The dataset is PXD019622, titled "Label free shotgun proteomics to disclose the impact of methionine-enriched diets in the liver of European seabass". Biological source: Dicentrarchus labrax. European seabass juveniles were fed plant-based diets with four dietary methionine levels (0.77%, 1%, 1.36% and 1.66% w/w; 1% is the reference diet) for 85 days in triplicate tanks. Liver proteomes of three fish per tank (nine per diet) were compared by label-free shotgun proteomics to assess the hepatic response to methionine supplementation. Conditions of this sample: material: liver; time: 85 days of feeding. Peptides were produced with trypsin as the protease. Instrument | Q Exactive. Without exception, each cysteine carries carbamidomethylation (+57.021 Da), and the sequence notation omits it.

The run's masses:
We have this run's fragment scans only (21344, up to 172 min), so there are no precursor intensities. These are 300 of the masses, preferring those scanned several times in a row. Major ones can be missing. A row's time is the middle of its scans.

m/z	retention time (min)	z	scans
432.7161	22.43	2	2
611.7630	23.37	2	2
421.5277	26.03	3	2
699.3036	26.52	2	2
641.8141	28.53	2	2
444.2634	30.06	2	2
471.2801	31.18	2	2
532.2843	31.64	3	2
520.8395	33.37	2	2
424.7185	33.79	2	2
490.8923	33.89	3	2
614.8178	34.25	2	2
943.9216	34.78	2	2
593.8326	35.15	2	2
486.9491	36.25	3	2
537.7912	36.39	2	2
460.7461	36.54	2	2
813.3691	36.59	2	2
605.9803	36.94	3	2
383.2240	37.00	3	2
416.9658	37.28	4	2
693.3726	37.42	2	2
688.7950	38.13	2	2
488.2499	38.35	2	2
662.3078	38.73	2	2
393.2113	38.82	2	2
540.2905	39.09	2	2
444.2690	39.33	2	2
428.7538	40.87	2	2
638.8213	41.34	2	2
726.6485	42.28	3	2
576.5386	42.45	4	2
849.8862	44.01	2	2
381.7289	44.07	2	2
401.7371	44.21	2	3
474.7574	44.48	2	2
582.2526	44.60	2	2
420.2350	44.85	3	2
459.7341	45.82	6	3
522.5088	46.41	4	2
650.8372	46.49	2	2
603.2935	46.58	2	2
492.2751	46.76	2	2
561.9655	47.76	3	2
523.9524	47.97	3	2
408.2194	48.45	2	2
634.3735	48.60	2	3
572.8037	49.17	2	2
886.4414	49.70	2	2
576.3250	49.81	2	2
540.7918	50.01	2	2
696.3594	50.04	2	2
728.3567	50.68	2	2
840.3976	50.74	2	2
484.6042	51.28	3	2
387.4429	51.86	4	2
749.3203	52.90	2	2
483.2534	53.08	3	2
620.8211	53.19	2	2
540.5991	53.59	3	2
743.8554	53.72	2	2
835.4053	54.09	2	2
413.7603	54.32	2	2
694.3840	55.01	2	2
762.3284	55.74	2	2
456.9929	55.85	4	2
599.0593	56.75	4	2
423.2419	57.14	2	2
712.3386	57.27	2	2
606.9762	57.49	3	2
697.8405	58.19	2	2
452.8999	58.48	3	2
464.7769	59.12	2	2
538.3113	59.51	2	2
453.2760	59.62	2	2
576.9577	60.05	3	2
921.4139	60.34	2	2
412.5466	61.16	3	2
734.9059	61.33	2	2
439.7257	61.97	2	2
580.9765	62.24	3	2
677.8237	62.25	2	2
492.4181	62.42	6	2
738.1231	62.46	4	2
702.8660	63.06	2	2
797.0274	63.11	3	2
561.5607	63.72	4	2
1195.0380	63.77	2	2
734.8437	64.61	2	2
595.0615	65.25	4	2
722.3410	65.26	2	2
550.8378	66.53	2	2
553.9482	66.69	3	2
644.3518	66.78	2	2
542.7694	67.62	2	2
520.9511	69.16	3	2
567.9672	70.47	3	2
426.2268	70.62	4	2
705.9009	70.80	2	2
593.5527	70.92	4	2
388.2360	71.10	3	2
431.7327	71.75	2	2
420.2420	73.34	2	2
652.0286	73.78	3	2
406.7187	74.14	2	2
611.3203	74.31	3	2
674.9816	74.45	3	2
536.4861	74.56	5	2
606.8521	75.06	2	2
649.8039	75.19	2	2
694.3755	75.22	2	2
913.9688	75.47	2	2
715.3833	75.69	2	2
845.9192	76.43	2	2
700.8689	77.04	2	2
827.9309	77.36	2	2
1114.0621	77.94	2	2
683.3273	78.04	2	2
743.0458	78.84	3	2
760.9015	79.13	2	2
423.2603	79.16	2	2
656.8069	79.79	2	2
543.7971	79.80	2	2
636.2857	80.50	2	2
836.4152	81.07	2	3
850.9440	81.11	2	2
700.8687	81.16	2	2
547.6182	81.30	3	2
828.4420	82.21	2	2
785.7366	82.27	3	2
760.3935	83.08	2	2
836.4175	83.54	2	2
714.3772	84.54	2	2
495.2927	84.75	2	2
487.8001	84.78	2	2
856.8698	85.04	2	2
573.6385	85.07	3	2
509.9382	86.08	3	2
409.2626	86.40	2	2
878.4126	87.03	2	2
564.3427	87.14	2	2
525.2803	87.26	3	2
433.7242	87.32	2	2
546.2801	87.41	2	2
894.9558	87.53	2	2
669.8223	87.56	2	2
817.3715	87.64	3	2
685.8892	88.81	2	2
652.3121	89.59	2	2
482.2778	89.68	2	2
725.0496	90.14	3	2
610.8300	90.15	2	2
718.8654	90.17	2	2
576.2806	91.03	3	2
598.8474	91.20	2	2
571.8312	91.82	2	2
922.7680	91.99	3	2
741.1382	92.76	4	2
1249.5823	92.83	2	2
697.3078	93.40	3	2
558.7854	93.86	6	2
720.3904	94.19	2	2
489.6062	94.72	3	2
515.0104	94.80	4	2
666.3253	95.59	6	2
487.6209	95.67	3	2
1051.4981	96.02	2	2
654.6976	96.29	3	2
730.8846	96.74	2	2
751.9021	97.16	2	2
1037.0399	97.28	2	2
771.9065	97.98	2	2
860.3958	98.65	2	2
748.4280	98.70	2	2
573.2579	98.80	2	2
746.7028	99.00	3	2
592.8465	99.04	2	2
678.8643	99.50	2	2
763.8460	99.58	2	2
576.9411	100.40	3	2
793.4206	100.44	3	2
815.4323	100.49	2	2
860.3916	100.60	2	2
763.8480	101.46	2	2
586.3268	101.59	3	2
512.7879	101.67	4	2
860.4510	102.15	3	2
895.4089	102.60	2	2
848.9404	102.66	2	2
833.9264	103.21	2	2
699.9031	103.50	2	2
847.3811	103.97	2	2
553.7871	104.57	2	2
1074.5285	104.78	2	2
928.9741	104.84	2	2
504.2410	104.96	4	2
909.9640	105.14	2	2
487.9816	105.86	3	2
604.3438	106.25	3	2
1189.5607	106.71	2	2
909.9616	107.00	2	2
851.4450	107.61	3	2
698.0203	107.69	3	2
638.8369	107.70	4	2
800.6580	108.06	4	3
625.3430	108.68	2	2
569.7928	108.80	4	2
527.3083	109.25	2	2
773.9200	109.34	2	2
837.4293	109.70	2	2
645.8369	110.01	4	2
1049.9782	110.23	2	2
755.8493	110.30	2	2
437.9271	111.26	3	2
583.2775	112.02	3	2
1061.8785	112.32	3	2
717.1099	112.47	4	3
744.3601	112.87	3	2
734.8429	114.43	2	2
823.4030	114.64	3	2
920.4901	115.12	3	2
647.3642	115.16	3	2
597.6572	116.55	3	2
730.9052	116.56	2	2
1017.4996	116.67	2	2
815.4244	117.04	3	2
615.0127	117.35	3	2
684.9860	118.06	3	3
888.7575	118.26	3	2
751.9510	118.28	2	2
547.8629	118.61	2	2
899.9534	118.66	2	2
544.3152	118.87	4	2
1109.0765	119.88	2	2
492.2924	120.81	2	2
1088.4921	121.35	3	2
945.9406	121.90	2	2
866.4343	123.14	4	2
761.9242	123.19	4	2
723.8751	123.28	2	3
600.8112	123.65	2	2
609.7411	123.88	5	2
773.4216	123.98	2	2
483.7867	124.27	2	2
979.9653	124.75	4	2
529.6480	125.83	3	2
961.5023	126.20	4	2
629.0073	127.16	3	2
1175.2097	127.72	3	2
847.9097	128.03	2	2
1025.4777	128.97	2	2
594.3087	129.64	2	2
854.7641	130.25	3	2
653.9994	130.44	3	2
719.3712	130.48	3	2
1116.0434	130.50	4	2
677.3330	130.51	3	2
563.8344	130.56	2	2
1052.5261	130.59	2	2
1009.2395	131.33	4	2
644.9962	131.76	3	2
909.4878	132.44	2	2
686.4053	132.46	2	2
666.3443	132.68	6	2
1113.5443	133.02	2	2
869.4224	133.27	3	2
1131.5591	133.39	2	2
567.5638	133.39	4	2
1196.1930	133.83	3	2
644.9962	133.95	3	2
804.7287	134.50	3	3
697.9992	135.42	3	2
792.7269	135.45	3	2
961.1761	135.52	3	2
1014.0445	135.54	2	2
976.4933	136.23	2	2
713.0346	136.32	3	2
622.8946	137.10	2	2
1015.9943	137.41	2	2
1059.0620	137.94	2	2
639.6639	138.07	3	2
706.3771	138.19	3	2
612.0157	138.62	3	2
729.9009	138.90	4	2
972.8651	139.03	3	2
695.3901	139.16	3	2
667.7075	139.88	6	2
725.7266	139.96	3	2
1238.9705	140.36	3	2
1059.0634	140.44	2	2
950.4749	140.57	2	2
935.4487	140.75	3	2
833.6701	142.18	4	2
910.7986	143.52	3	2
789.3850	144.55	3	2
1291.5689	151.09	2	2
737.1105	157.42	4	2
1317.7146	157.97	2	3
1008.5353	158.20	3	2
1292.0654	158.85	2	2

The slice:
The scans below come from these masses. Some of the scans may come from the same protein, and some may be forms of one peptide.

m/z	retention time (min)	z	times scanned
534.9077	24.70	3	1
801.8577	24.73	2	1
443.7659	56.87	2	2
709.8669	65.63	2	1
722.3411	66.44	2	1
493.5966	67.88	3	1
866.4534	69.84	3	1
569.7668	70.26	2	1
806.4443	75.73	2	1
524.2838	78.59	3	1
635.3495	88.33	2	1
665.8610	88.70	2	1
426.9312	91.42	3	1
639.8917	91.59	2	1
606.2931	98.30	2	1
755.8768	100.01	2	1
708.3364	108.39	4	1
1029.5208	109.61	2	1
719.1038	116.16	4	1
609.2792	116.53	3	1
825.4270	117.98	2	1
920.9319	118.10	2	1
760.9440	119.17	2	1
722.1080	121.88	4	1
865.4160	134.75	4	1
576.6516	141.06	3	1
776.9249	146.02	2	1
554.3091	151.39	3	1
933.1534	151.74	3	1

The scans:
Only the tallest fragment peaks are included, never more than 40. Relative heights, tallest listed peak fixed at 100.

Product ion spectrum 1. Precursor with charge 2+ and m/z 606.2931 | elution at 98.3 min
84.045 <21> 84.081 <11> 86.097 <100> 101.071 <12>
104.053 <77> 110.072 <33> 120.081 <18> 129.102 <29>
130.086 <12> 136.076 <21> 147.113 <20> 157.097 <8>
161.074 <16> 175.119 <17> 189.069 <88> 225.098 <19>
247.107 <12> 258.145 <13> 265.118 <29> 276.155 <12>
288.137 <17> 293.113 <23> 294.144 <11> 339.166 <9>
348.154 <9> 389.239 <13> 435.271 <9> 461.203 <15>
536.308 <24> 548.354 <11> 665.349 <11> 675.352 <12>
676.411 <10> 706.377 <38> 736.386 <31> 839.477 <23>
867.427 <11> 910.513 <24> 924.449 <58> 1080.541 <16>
Annotation:
ion	m/z
y1	147.113
y2	276.155
y3	389.239
y4	536.308
y5	665.349
y6	736.386
y7	867.427
y8	924.449
y10	1080.541
b2	189.069
b3	288.137
y1-H2O	129.102
y1-NH3	130.086
y2-H2O	258.145
a2	161.074
internal-GV	157.097
internal-AEF	348.154
imm. E-H2O	84.045
imm. K-NH3	84.081
imm. L/I	86.097
imm. M	104.053
imm. F	120.081
ID: MGVGMAEFLEK
ID confidence: near certain, 99%
Source protein: Squalene synthase (fdft1, A0A8C4F7X0)

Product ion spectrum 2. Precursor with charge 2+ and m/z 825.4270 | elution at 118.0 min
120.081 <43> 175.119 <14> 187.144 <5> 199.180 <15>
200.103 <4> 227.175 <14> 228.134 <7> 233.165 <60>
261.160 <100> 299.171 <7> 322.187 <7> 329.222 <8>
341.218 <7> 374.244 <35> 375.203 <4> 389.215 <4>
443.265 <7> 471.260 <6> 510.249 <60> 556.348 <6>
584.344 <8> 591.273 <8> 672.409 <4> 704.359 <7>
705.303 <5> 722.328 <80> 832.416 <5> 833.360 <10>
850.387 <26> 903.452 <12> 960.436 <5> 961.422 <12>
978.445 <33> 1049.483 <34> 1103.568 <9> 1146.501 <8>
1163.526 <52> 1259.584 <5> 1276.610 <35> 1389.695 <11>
Annotation:
ion	m/z
y1	175.119
y2	322.187
y4	510.249
y6	722.328
y7	850.387
y8	978.445
y9	1049.483
y10	1163.526
y11	1276.610
y12	1389.695
b2	261.160
b3	374.244
b6	672.409
y6-NH3	705.303
y7-NH3	833.360
y8-H2O	960.436
y8-NH3	961.422
y10-NH3	1146.501
y11-NH3	1259.584
b5-NH3	584.344
a2	233.165
internal-LI-CO	199.180
internal-AQ	200.103
internal-LI	227.175
internal-LN	228.134
internal-LNA	299.171
internal-ILN	341.218
imm. F	120.081
ID: FLILNAQQPDGMFR
ID confidence: near certain, 99%
Source protein: Complement C3 (LOC127354389, A0A8C4HN87)

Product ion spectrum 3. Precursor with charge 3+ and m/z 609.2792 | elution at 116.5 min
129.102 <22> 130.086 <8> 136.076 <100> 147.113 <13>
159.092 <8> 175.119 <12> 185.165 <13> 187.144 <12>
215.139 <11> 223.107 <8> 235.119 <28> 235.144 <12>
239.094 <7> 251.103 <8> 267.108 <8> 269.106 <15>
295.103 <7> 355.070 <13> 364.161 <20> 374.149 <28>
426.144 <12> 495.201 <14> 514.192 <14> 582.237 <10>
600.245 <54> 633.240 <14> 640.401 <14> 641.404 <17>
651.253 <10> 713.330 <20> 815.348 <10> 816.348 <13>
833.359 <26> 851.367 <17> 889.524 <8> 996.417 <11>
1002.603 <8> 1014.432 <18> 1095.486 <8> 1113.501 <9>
Annotation:
ion	m/z
y3	374.149
y5	600.245
y6	713.330
b2	235.119
b5	651.253
b7	851.367
b8	1014.432
b9	1113.501
y5-H2O	582.237
b5-H2O	633.240
b7-H2O	833.359
b8-H2O	996.417
b9-H2O	1095.486
internal-SY-CO	223.107
internal-SY	251.103
internal-EH	267.108
internal-HM	269.106
internal-PEH	364.161
internal-PEHM	495.201
internal-PWDD	514.192
imm. Y	136.076
imm. W	159.092
ID: HPWDDISYVLPEHMS
ID confidence: near certain, 99%
Source protein: ATP-citrate synthase (A0A8C4HXR0)

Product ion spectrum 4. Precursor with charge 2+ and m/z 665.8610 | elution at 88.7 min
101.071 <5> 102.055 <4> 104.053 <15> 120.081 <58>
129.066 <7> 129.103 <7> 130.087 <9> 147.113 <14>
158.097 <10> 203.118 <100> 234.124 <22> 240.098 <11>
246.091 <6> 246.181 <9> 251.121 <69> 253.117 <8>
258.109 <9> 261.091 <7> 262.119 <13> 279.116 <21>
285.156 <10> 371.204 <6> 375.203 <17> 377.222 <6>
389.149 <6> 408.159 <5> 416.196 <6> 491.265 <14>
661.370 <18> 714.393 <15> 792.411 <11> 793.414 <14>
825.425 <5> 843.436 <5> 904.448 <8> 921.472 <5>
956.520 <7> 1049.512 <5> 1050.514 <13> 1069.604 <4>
Annotation:
ion	m/z
y1	147.113
y3	371.204
y7	843.436
y8	956.520
y9	1069.604
b2	262.119
b3	375.203
y1-H2O	129.103
y1-NH3	130.087
y7-H2O	825.425
a2	234.124
imm. E	102.055
imm. F	120.081
ID: NFLIEPFVSHK
ID confidence: near certain, 99%
Source protein: ATP-citrate synthase (A0A8C4HXR0)
Probable co-eluting peptide: FMEQMGINMVK/2 at m/z 664.31, with y2 246.181, b2 279.116, y3 377.222, b3 408.159, y4 491.265, y6 661.370, y7 792.411, y9 1049.512

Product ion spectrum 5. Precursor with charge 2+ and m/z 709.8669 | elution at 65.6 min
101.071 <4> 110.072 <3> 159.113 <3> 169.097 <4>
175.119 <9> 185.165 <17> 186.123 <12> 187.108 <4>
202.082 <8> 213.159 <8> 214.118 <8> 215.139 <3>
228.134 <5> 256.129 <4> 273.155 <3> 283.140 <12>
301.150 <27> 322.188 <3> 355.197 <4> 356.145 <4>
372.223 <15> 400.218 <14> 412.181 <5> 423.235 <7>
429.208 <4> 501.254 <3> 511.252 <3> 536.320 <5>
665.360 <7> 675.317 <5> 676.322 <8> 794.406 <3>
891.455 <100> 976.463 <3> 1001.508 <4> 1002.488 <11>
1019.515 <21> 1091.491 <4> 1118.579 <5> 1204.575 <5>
Annotation:
ion	m/z
y1	175.119
y2	322.188
y3	423.235
y4	536.320
y5	665.360
y6	794.406
y7	891.455
y8	1019.515
y9	1118.579
b2	187.108
b3	301.150
b4	400.218
y8-H2O	1001.508
y8-NH3	1002.488
y8-H2O²⁺	501.254
b2-H2O	169.097
b3-H2O	283.140
b5-NH3	511.252
a2	159.113
a3	273.155
a4	372.223
internal-NV-CO	186.123
internal-SN	202.082
internal-NV	214.118
internal-IT	215.139
internal-VQ	228.134
internal-PEE	356.145
internal-SNVQ	429.208
imm. Q	101.071
ID: VSNVQPEEITFR
ID confidence: near certain, 99%
Source protein: Complement C3 (LOC127354389, A0A8C4HN87)

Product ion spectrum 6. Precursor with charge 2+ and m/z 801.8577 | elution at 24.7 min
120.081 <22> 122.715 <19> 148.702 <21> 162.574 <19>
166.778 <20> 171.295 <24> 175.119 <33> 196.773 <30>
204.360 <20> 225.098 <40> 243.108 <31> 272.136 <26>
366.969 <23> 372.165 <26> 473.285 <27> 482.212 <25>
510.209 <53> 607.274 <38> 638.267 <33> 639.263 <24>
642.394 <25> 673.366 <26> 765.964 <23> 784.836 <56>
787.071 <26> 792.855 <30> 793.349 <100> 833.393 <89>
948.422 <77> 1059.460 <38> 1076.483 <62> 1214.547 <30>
Annotation:
ion	m/z
y1	175.119
y4	473.285
y6	673.366
y7	833.393
y8	948.422
y9	1076.483
y10²⁺	607.274
b2	243.108
y2-NH3	272.136
y9-NH3	1059.460
b2-H2O	225.098
b3-H2O	372.165
b4-NH3	510.209
b5-NH3	638.267
p-H2O²⁺	792.855
p-NH3²⁺	793.349
imm. F	120.081
ID: QNFHQDCEAAINR
ID confidence: near certain, 99%
Source protein: Ferritin (LOC127351862, A0A8C4I394)

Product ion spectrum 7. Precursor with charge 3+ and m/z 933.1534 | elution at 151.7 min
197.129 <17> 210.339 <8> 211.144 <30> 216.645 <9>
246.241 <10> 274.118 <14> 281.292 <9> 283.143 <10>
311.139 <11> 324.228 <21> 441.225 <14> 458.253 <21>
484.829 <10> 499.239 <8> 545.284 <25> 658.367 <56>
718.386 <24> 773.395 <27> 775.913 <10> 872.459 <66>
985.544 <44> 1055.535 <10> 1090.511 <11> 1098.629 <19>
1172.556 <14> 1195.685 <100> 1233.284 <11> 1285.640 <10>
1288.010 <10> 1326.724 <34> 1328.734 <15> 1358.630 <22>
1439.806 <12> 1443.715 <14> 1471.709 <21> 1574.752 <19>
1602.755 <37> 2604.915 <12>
Annotation:
ion	m/z
y3	458.253
y4	545.284
y5	658.367
y6	773.395
y7	872.459
y8	985.544
y9	1098.629
y10	1195.685
y11	1326.724
y12	1439.806
b10	1172.556
b11	1358.630
b12	1471.709
b13	1602.755
y3-NH3	441.225
a12	1443.715
a13	1574.752
internal-PL	211.144
internal-WS	274.118
internal-PLL	324.228
ID: ADWSPFRPNTWLMPLLVDLSPWR
ID confidence: very likely, 90%
Source protein: Vitamin K-dependent gamma-carboxylase (ggcx, A0A8C4GZB5)

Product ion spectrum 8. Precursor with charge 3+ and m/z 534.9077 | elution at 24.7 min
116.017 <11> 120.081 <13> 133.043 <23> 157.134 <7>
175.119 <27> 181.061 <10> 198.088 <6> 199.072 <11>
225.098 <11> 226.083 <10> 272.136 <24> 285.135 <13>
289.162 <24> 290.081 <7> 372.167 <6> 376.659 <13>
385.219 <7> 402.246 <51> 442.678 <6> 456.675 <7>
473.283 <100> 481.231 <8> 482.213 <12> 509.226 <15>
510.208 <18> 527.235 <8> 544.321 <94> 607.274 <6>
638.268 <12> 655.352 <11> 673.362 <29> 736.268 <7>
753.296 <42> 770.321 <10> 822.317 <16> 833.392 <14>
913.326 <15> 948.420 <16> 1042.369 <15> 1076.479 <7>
The same neutral mass as scan 6, in a different charge state and at about the same time. Shared peaks include scan 6's y1, y4, y6, y7, y8, y9 and y10²⁺.
Annotation:
ion	m/z
y1	175.119
y2	289.162
y3	402.246
y4	473.283
y5	544.321
y6	673.362
y7	833.392
y8	948.420
y9	1076.479
y10²⁺	607.274
b4	527.235
b6	770.321
y2-NH3	272.136
y3-NH3	385.219
y6-H2O	655.352
b2-H2O	225.098
b2-NH3	226.083
b3-H2O	372.167
b4-H2O	509.226
b4-NH3	510.208
b5-NH3	638.268
b6-NH3	753.296
b6-H2O²⁺	376.659
b7-NH3	913.326
b7-H2O²⁺	456.675
b8-NH3	1042.369
internal-FH	285.135
internal-CE	290.081
imm. F	120.081
imm. C(cam)	133.043
ID: QNFHQDCEAAINR
ID confidence: near certain, 99%
Source protein: Ferritin (LOC127351862, A0A8C4I394)

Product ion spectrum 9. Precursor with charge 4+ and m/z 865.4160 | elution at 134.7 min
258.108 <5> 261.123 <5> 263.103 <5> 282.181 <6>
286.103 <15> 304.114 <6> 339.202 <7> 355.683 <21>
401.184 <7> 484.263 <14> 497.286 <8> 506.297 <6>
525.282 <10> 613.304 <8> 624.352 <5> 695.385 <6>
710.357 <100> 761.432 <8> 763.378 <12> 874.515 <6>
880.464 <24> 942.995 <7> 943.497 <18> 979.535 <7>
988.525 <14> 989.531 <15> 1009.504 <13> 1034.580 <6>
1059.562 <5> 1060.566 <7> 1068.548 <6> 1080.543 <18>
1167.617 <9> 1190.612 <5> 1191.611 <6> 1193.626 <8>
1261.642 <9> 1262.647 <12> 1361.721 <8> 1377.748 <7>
Annotation:
ion	m/z
y4	484.263
y5	613.304
y6	710.357
y6²⁺	355.683
y8	880.464
y9	1009.504
y10	1080.543
y11	1193.626
y13	1377.748
internal-AEG	258.108
internal-YP	261.123
internal-FD	263.103
internal-DST-H2O	286.103
internal-DST	304.114
internal-PQI	339.202
ID: SAFDSTMETMQYPQIHTIAIIAEGIPEAHTR
ID confidence: very likely, 90%
Source protein: ATP-citrate synthase (A0A8C4HXR0)

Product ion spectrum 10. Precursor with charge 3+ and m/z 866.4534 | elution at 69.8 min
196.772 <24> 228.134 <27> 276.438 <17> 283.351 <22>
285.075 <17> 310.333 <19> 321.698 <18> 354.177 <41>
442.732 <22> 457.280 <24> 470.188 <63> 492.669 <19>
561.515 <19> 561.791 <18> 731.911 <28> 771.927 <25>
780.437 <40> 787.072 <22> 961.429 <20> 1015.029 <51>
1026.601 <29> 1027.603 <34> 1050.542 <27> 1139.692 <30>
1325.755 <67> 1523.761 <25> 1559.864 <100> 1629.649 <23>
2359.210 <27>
Annotation:
ion	m/z
y9	1026.601
y10	1139.692
y12	1325.755
y13²⁺	731.911
y14	1559.864
y14²⁺	780.437
y18²⁺	1015.029
y19²⁺	1050.542
b2	228.134
y14-NH3²⁺	771.927
internal-PEQD	470.188
y9+i	1027.603
ID: VQGNVAPEQDPHGELQGQNVLIVR
ID confidence: very likely, 90%
Source protein: Spermatogenesis associated 20 (spata20, A0A8C4F973)

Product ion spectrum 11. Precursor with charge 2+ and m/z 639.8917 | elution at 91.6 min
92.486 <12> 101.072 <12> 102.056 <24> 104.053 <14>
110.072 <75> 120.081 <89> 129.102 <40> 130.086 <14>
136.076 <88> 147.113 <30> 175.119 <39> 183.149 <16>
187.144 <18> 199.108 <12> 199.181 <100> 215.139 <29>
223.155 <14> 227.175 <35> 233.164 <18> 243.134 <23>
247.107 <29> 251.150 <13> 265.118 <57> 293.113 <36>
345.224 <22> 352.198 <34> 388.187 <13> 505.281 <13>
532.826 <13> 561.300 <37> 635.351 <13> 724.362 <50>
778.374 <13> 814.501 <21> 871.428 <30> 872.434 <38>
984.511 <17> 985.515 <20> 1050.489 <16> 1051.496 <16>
Annotation:
ion	m/z
y1	147.113
y7	814.501
y9²⁺	532.826
b2	215.139
b3	352.198
y1-H2O	129.102
y1-NH3	130.086
a2	187.144
imm. Q	101.072
imm. E	102.056
imm. H	110.072
ID: TLHILALIQEK
ID confidence: very likely, 90%
Source protein: Squalene synthase (fdft1, A0A8C4F7X0)

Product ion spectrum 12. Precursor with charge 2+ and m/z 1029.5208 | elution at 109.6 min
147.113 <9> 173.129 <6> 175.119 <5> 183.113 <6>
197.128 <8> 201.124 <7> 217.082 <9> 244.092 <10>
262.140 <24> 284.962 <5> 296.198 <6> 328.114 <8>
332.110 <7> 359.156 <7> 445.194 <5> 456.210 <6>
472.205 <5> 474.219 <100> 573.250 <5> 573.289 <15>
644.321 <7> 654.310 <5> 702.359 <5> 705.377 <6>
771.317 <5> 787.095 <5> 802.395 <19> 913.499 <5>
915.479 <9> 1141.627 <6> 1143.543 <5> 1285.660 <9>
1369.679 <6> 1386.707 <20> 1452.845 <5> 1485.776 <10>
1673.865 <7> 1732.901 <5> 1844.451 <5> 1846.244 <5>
Annotation:
ion	m/z
y1	147.113
y2	262.140
y4	474.219
y5	573.289
y7	802.395
y8	915.479
y11	1285.660
y12	1386.707
y13	1485.776
b2	201.124
b4	445.194
b5	573.250
b10	1143.543
y3-H2O	359.156
y4-H2O	456.210
y12-NH3	1369.679
b2-H2O	183.113
b6-H2O	654.310
a2	173.129
internal-VP	197.128
internal-SE	217.082
internal-DQ	244.092
internal-PDD	328.114
internal-SED	332.110
internal-EDQV	472.205
ID: LSEDQVTEQLLTQVPDDK
ID confidence: near certain, 99%
Source protein: a variant or close relative of ATP-citrate synthase (A0A8C4HXR0)

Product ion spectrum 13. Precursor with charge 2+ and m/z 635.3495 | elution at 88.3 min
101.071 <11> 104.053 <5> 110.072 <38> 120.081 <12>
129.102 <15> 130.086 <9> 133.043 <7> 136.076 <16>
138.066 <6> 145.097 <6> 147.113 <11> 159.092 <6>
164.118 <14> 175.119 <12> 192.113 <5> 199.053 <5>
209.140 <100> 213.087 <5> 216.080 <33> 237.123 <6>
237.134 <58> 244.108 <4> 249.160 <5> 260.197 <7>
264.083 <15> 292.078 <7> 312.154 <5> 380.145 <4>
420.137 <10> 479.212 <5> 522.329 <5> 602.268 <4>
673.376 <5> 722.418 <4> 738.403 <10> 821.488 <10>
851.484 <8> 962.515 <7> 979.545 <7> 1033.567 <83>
Annotation:
ion	m/z
y1	175.119
y6	722.418
y7	821.488
y9	1033.567
b2	237.134
a2	209.140
internal-PD	213.087
internal-VPD	312.154
imm. H	110.072
imm. Y	136.076
ID: HVPDVIAYLSR
ID confidence: very likely, 90%
Source protein: Squalene synthase (fdft1, A0A8C4F7X0)
Probable co-eluting peptide: CMQLTDYVIK/2 at m/z 635.81, with y1 147.113, y2 260.197, b2 292.078, b3 420.137, y4 522.329, y6 738.403, y7 851.484, y8 979.545

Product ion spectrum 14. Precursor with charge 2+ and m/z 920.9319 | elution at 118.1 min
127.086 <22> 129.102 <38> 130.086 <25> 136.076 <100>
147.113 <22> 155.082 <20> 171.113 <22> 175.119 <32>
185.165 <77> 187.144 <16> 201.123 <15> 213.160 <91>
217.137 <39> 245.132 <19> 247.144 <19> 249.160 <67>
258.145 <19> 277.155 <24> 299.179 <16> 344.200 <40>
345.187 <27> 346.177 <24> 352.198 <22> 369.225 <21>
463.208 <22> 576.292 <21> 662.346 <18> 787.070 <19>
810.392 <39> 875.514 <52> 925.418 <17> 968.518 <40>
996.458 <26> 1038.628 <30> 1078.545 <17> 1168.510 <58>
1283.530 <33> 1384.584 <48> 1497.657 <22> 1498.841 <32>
Annotation:
ion	m/z
y1	175.119
y3	463.208
y4	576.292
y6	810.392
y7	925.418
y8	996.458
y10	1168.510
y11	1283.530
y12	1384.584
y13	1497.657
b2	213.160
b3	344.200
a2	185.165
internal-LM-CO	217.137
internal-LM	245.132
internal-MLT	346.177
ID: VLMLTDGDADSFLCQR
ID confidence: near certain, 99%
Source protein: Spermatogenesis associated 20 (spata20, A0A8C4F973)

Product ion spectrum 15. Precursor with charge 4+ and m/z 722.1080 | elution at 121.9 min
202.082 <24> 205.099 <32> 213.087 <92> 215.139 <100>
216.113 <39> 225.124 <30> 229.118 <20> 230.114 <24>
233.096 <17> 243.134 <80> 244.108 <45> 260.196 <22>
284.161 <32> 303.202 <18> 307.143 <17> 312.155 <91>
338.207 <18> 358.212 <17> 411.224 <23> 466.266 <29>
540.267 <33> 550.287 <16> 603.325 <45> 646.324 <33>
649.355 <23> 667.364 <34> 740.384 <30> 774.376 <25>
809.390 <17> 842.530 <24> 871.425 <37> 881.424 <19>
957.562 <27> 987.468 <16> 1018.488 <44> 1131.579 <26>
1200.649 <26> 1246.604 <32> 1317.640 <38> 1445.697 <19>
Annotation:
ion	m/z
y3	303.202
y4	466.266
y5	603.325
y6	740.384
y7	871.425
y8	1018.488
y9	1131.579
y10	1246.604
y11	1317.640
y12	1445.697
y14²⁺	809.390
y16²⁺	881.424
b2	243.134
b6	667.364
y19-NH3²⁺	987.468
b2-H2O	225.124
b3-H2O	338.207
b5-H2O	550.287
b6-H2O	649.355
a2	215.139
internal-PD	213.087
internal-VE	229.118
internal-TQ	230.114
internal-PDV	312.155
internal-PDVV	411.224
internal-PDVVE	540.267
ID: ELLPDVVEGATGSATQADIFMHHYGVK
ID confidence: near certain, 99%
Source protein: Spermatogenesis associated 20 (spata20, A0A8C4F973)

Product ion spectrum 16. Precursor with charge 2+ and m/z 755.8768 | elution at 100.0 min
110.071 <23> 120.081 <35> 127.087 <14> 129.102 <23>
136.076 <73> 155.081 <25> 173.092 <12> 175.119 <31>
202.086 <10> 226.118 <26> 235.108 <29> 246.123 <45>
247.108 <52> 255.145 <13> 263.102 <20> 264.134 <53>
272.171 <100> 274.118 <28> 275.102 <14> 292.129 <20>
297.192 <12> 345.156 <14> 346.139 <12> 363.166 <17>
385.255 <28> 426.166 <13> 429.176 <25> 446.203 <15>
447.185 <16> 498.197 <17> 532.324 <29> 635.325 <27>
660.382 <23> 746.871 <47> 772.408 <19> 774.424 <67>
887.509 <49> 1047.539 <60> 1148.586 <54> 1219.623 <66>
Annotation:
ion	m/z
y1	175.119
y2	272.171
y3	385.255
y4	532.324
y5	660.382
y6	774.424
y7	887.509
y8	1047.539
y9	1148.586
y10	1219.623
b2	292.129
b3	363.166
y2-NH3	255.145
b2-H2O	274.118
b2-NH3	275.102
b3-H2O	345.156
b3-NH3	346.139
b4-H2O	446.203
b4-NH3	447.185
a2	264.134
p-H2O²⁺	746.871
internal-AT-H2O	155.081
internal-AT	173.092
internal-YA	235.108
imm. F	120.081
imm. Y	136.076
ID: QYATCLNQFLPR
ID confidence: near certain, 99%
Source protein: Vitamin K-dependent gamma-carboxylase (ggcx, A0A8C4GZB5)

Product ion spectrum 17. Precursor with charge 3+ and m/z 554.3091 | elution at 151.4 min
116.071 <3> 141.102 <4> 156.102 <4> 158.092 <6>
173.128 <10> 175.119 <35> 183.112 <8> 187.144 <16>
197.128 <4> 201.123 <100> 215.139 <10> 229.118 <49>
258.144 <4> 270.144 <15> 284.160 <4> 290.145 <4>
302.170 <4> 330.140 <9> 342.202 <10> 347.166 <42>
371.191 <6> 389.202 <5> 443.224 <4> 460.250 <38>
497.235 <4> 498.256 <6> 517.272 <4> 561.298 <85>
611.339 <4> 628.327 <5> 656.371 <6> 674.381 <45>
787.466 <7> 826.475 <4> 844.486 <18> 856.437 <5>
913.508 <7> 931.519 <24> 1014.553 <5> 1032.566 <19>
Annotation:
ion	m/z
y1	175.119
y2	290.145
y3	347.166
y4	460.250
y5	561.298
y6	674.381
y7	787.466
y8	844.486
y9	931.519
y10	1032.566
b2	229.118
b3	342.202
y1-NH3	158.092
y3-NH3	330.140
y4-NH3	443.224
y6-H2O	656.371
y8-H2O	826.475
y9-H2O	913.508
y10-H2O	1014.553
b5-H2O	498.256
b6-H2O	611.339
b9-H2O	856.437
a2	201.123
internal-LT-CO	187.144
internal-LT-H2O	197.128
internal-LT	215.139
internal-SGL	258.144
internal-SLT-H2O	284.160
internal-SLT	302.170
internal-SSLT	389.202
ID: DLISSLTSGLLTIGDR
ID confidence: near certain, 99%
Source protein: ATP-citrate synthase (A0A8C4HXR0)

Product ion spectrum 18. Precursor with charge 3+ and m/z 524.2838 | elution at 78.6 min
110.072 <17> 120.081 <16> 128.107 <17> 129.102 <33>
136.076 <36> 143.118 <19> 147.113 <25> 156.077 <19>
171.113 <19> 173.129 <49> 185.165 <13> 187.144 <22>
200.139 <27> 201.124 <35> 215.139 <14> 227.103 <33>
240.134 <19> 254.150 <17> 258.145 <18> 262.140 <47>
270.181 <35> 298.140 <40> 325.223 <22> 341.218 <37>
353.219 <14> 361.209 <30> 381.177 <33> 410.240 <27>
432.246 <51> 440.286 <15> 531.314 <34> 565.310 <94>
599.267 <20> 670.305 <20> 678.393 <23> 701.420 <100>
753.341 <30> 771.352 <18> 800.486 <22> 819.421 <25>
Annotation:
ion	m/z
y1	147.113
y2	262.140
y3	361.209
y4	432.246
y5	531.314
y7	701.420
y8	800.486
b2	201.124
b3	258.145
b6	599.267
b7	670.305
b8	771.352
y1-H2O	129.102
b3-H2O	240.134
b8-H2O	753.341
a2	173.129
internal-GL-CO	143.118
internal-GL	171.113
internal-PE	227.103
internal-VGL	270.181
internal-PEA	298.140
internal-GLVA	341.218
ID: VTGDPEATVGLVAVDK
ID confidence: near certain, 99%
Source protein: Complement C3 (LOC127354389, A0A8C4HN87)

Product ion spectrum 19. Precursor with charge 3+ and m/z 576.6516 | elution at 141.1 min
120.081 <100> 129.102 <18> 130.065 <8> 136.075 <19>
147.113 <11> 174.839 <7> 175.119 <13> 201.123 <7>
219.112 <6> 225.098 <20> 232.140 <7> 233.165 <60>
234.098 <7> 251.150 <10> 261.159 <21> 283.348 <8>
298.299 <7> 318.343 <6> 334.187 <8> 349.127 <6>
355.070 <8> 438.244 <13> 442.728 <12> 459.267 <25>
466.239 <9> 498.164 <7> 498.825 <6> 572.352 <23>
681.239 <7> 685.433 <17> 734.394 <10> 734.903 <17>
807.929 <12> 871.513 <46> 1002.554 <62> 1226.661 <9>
Annotation:
ion	m/z
y1	175.119
y2	232.140
y4	459.267
y5	572.352
y6	685.433
y7	871.513
y8	1002.554
y13²⁺	734.394
y14²⁺	807.929
b2	261.159
a2	233.165
internal-LS	201.123
internal-FA	219.112
internal-SH	225.098
imm. F	120.081
ID: LFAGLSHMWLLNLGR
ID confidence: near certain, 99%
Source protein: Insulin-like growth factor binding protein, acid labile subunit (A0A8C4ISS9)

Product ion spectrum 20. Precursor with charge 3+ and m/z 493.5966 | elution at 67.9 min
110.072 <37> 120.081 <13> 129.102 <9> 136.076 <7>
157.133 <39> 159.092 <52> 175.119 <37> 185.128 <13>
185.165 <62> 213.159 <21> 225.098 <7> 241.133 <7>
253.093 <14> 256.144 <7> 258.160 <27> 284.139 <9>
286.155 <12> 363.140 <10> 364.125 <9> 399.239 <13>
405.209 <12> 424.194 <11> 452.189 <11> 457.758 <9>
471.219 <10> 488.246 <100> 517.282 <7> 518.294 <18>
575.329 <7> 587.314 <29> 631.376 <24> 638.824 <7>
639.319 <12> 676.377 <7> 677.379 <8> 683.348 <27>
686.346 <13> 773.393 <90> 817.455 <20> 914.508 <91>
Annotation:
ion	m/z
y1	175.119
y3	405.209
y4	518.294
y5	631.376
y6	817.455
y7	914.508
y7²⁺	457.758
y11²⁺	683.348
b2	185.128
y8-H2O²⁺	517.282
y10-H2O²⁺	638.824
y10-NH3²⁺	639.319
a2	157.133
internal-DH-CO	225.098
internal-DH	253.093
internal-PW-CO	256.144
internal-PW	284.139
internal-AQDH	452.189
imm. H	110.072
imm. W	159.092
ID: LAQDHPWLLTER
ID confidence: near certain, 99%
Source protein: a variant or close relative of ATP-citrate synthase (A0A8C4HXR0)
Probable co-eluting peptide: LVWVPSER/2 at m/z 493.28, with b2 213.159, b3 399.239, y4 488.246, y5 587.314, y6 773.393

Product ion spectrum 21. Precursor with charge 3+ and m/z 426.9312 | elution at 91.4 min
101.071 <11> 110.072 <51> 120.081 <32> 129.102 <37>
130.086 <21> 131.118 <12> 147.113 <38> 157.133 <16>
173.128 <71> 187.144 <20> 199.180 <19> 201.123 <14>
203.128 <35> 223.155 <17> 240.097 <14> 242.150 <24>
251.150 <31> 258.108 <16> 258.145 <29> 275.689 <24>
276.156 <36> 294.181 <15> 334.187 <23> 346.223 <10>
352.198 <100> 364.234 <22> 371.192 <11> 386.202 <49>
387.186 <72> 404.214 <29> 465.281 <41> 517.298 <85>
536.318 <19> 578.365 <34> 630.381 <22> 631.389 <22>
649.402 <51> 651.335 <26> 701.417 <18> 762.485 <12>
Annotation:
ion	m/z
y1	147.113
y2	276.156
y3	404.214
y4	517.298
y5	630.381
y6	701.417
b3	352.198
b4	465.281
b5	578.365
b6	649.402
b7	762.485
y1-H2O	129.102
y1-NH3	130.086
y2-H2O	258.145
y3-H2O	386.202
y3-NH3	387.186
b3-H2O	334.187
b6-H2O	631.389
a2	187.144
internal-LH-CO	223.155
internal-QE-H2O	240.097
internal-IQ	242.150
internal-LH	251.150
internal-QE	258.108
internal-LHI	364.234
internal-IQE	371.192
imm. Q	101.071
imm. H	110.072
ID: TLHILALIQEK
ID confidence: near certain, 99%
Source protein: Squalene synthase (fdft1, A0A8C4F7X0)

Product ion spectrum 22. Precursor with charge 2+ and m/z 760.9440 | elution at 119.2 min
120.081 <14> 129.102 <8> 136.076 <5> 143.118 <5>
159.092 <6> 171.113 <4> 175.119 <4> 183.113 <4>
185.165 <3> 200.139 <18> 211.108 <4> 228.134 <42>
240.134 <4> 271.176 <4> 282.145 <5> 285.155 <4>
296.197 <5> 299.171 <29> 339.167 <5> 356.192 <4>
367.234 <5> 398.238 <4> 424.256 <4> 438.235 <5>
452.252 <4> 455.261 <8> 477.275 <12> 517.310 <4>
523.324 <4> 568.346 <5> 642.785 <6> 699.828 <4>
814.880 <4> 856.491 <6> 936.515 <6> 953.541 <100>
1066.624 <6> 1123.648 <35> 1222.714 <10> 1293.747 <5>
Annotation:
ion	m/z
y1	175.119
y4	517.310
y7	856.491
y8	953.541
y8²⁺	477.275
y9	1066.624
y10	1123.648
y11	1222.714
y12	1293.747
b2	228.134
b3	299.171
b4	398.238
b5	455.261
b6	568.346
y8-NH3	936.515
b2-NH3	211.108
b3-NH3	282.145
b5-NH3	438.235
a2	200.139
a3	271.176
internal-AV-CO	143.118
internal-AV	171.113
internal-VGLP	367.234
ID: NLAVGLPPLEQLTR
ID confidence: near certain, 99%
Source protein: Vitamin K-dependent gamma-carboxylase (ggcx, A0A8C4GZB5)

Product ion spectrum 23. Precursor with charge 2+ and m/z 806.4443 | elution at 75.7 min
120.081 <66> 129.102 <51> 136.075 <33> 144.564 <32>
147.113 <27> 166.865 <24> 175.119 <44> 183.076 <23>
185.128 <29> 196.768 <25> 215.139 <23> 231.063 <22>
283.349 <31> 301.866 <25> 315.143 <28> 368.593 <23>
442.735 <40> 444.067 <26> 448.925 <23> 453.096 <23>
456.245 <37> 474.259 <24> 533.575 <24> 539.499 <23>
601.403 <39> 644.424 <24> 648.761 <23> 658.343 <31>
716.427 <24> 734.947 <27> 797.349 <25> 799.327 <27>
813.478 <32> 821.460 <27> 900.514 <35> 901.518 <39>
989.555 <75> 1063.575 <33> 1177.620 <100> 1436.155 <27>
Annotation:
ion	m/z
y1	175.119
y5	601.403
y6	716.427
y7	813.478
y8	900.514
y9	1063.575
y10	1177.620
b2	185.128
imm. Y	136.075
y8+i	901.518
ID: AILHNYSPDLITVR
ID confidence: near certain, 99%
Source protein: Complement C3 (LOC127354389, A0A8C4HN87)

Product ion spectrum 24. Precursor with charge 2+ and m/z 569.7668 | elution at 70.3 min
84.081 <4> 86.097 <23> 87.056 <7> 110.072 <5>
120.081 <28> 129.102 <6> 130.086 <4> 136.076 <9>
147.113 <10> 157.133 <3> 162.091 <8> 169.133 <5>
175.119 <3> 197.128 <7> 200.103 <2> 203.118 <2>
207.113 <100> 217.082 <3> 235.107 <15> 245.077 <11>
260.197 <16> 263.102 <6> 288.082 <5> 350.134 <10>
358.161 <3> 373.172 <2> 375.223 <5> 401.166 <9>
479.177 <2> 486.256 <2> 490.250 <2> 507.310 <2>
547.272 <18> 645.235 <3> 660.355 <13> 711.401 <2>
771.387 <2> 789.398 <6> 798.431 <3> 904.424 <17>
Annotation:
ion	m/z
y1	147.113
y2	260.197
y3	375.223
y4	490.250
y5	547.272
y6	660.355
y7	789.398
y8	904.424
b2	235.107
b3	350.134
b4	479.177
y1-H2O	129.102
y1-NH3	130.086
y7-H2O	771.387
a2	207.113
internal-DE-CO	217.082
internal-DE	245.077
internal-FD	263.102
internal-GDD	288.082
internal-DEL	358.161
internal-LGDD	401.166
imm. K-NH3	84.081
imm. L/I	86.097
imm. F	120.081
ID: SFDELGDDIK
ID confidence: near certain, 99%
Source protein: ATP-citrate synthase (A0A8C4HXR0)

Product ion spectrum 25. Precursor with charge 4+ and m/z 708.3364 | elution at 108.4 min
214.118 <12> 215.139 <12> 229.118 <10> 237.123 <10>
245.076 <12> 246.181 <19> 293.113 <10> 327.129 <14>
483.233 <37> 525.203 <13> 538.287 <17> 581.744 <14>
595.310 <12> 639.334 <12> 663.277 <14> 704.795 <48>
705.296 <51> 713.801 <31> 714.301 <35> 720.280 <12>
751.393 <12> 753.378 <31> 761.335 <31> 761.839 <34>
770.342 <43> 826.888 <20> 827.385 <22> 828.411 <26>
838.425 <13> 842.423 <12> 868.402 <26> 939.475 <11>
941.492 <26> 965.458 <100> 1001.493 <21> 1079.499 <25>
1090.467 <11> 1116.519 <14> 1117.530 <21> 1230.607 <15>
Annotation:
ion	m/z
y2	246.181
y4	538.287
y5	639.334
y6	753.378
y7	868.402
y8	965.458
y8²⁺	483.233
y9	1079.499
b8²⁺	525.203
b9²⁺	581.744
b10²⁺	663.277
b11²⁺	713.801
b12²⁺	770.342
b13²⁺	826.888
b11-H2O²⁺	704.795
b12-H2O²⁺	761.335
internal-VN	214.118
internal-TL	215.139
internal-EV	229.118
internal-DE	245.076
internal-EY	293.113
internal-NPD	327.129
internal-PDNTYE	720.280
b11-H2O²⁺+i	705.296
b11²⁺+i	714.301
b12-H2O²⁺+i	761.839
b13²⁺+i	827.385
ID: CKDDEYTHLYTLIVNPDNTYEVK
ID confidence: near certain, 99%
Source protein: Calreticulin (A0A8P4GRU2)

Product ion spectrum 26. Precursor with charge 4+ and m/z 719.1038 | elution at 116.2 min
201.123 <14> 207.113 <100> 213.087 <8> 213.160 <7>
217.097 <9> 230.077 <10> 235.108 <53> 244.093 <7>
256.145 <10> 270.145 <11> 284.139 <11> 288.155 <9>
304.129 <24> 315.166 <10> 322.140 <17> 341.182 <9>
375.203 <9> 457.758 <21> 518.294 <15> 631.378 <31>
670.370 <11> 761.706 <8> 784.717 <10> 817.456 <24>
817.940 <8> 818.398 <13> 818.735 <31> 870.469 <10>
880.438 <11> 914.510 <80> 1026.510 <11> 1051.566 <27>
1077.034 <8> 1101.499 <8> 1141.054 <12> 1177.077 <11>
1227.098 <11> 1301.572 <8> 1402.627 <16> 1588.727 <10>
Compared with scan 20, the neutral mass is about 1394.62 Da heavier. The peaks in common include that scan's y4, y5, y6, y7 and y7²⁺.
Annotation:
ion	m/z
y4	518.294
y5	631.378
y6	817.456
y7	914.510
y7²⁺	457.758
y8	1051.566
y13²⁺	817.940
y18²⁺	1141.054
y19³⁺	784.717
y20²⁺	1227.098
y20³⁺	818.398
y22³⁺	880.438
b2	235.108
b3	322.140
b2-H2O	217.097
b3-H2O	304.129
a2	207.113
internal-VT	201.123
internal-QD	244.093
internal-PW-CO	256.145
internal-SVT-H2O	270.145
internal-PW	284.139
internal-SVT	288.155
y20³⁺+i	818.735
ID: YASVTAETDWDRLAQDHPWLLTER
ID confidence: very likely, 90%
Source protein: a variant or close relative of ATP-citrate synthase (A0A8C4HXR0)

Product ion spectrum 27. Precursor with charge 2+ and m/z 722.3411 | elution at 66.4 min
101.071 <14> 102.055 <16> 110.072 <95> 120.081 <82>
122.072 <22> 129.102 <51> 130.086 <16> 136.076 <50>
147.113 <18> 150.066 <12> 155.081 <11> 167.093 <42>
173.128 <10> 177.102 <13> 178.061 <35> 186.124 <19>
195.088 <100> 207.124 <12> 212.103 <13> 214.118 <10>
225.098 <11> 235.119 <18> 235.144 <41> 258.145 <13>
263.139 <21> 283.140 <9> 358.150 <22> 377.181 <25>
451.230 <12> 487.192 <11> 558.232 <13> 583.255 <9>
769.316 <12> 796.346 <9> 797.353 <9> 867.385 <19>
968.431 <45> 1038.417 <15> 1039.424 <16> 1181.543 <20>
Annotation:
ion	m/z
y3	451.230
y6	796.346
y7	867.385
y8	968.431
y10	1181.543
b2	263.139
b3	377.181
a2	235.144
imm. E	102.055
imm. F	120.081
imm. Y	136.076
y6+i	797.353
ID: YVNVTAETDFER
ID confidence: near certain, 99%
Source protein: ATP-citrate synthase (A0A8C4HXR0)

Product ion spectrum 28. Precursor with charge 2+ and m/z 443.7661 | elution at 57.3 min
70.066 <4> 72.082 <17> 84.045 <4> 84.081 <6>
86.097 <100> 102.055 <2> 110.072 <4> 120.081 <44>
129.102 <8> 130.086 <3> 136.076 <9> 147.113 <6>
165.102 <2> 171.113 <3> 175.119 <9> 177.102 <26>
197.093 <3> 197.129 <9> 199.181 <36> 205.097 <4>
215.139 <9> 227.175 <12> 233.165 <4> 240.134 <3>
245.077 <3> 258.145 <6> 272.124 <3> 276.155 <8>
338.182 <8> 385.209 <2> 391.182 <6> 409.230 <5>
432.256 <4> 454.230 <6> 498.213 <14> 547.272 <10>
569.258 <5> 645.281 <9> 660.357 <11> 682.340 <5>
Annotation:
ion	m/z
y1	147.113
y2	276.155
y3	391.182
y5	547.272
y6	660.357
b2	227.175
y1-H2O	129.102
y1-NH3	130.086
y2-H2O	258.145
a2	199.181
internal-IG	171.113
internal-DE	245.077
internal-GVD	272.124
internal-IGVD	385.209
imm. V	72.082
imm. E-H2O	84.045
imm. K-NH3	84.081
imm. L/I	86.097
imm. E	102.055
ID: LLIGVDEK
ID confidence: near certain, 99%
Source protein: ATP-citrate synthase (A0A8C4HXR0)

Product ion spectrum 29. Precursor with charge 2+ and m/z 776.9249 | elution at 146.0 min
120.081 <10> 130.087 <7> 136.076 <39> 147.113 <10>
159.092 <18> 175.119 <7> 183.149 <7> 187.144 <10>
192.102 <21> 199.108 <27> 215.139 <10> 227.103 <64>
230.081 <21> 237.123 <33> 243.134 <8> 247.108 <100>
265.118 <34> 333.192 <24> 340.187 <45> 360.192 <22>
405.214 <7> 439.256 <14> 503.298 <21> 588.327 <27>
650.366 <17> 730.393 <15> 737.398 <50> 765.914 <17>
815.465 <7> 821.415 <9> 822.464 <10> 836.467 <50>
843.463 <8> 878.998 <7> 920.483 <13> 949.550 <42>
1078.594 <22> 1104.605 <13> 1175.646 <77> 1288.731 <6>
Annotation:
ion	m/z
y1	147.113
y2	333.192
y4	503.298
y5	650.366
y6	737.398
y7	836.467
y8	949.550
y9	1078.594
y10	1175.646
y10²⁺	588.327
y11	1288.731
b2	265.118
y1-NH3	130.087
b2-H2O	247.108
b3-H2O	360.192
a2	237.123
internal-TL-CO	187.144
internal-PE-CO	199.108
internal-TL	215.139
internal-PE	227.103
internal-EI	243.134
internal-LPE	340.187
internal-SFGL	405.214
internal-PEIV	439.256
imm. F	120.081
imm. Y	136.076
imm. W	159.092
ID: YTLPEIVSFGLWK
ID confidence: near certain, 99%
Source protein: Complement C3 (LOC127354389, A0A8C4HN87)

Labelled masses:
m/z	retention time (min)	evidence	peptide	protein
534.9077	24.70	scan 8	QNFHQDCEAAINR	Ferritin (A0A8C4I394)
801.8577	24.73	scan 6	QNFHQDCEAAINR	Ferritin (A0A8C4I394)
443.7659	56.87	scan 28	LLIGVDEK	ATP-citrate synthase (A0A8C4HXR0)
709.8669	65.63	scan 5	VSNVQPEEITFR	Complement C3 (A0A8C4HN87)
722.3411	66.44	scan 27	YVNVTAETDFER	ATP-citrate synthase (A0A8C4HXR0)
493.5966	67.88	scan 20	LAQDHPWLLTER	a variant or close relative of ATP-citrate synthase (A0A8C4HXR0)
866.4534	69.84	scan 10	VQGNVAPEQDPHGELQGQNVLIVR	spata20
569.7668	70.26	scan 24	SFDELGDDIK	ATP-citrate synthase (A0A8C4HXR0)
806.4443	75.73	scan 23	AILHNYSPDLITVR	Complement C3 (A0A8C4HN87)
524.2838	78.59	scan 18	VTGDPEATVGLVAVDK	Complement C3 (A0A8C4HN87)
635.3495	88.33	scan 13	HVPDVIAYLSR	fdft1
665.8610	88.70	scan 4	NFLIEPFVSHK	ATP-citrate synthase (A0A8C4HXR0)
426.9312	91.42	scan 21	TLHILALIQEK	fdft1
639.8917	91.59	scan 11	TLHILALIQEK	fdft1
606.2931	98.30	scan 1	MGVGMAEFLEK	fdft1
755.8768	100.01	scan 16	QYATCLNQFLPR	ggcx
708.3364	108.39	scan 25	CKDDEYTHLYTLIVNPDNTYEVK	Calreticulin (A0A8P4GRU2)
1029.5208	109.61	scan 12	LSEDQVTEQLLTQVPDDK	a variant or close relative of ATP-citrate synthase (A0A8C4HXR0)
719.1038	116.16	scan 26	YASVTAETDWDRLAQDHPWLLTER	a variant or close relative of ATP-citrate synthase (A0A8C4HXR0)
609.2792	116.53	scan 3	HPWDDISYVLPEHMS	ATP-citrate synthase (A0A8C4HXR0)
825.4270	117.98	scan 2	FLILNAQQPDGMFR	Complement C3 (A0A8C4HN87)
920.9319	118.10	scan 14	VLMLTDGDADSFLCQR	spata20
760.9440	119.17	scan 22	NLAVGLPPLEQLTR	ggcx
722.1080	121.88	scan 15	ELLPDVVEGATGSATQADIFMHHYGVK	spata20
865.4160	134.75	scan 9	SAFDSTMETMQYPQIHTIAIIAEGIPEAHTR	ATP-citrate synthase (A0A8C4HXR0)
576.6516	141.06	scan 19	LFAGLSHMWLLNLGR	Insulin-like growth factor binding protein, acid labile subunit (A0A8C4ISS9)
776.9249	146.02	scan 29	YTLPEIVSFGLWK	Complement C3 (A0A8C4HN87)
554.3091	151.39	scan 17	DLISSLTSGLLTIGDR	ATP-citrate synthase (A0A8C4HXR0)
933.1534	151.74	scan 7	ADWSPFRPNTWLMPLLVDLSPWR	ggcx

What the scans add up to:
- Scans 1, 11, 13 and 21: 3 peptides of Squalene synthase (fdft1, A0A8C4F7X0). These scans cover residues 150-160, 269-279 and 359-369 of its 422 residues.
- Scans 2, 5, 18, 23 and 29: 5 peptides of Complement C3 (LOC127354389, A0A8C4HN87). These scans cover residues 197-209, 572-587, 834-847, 1090-1103 and 1423-1434 of its 1641 residues.
- Scans 3, 4, 9, 12, 17, 20, 24, 26, 27 and 28: 10 peptides of ATP-citrate synthase (A0A8C4HXR0) or of its close relatives.
- Scans 7, 16 and 22: 3 peptides of Vitamin K-dependent gamma-carboxylase (ggcx, A0A8C4GZB5). These scans cover residues 462-473, 507-529 and 721-734 of its 763 residues.
- Scans 10, 14 and 15: 3 peptides of Spermatogenesis associated 20 (spata20, A0A8C4F973). These scans cover residues 438-488 and 758-773 of its 821 residues.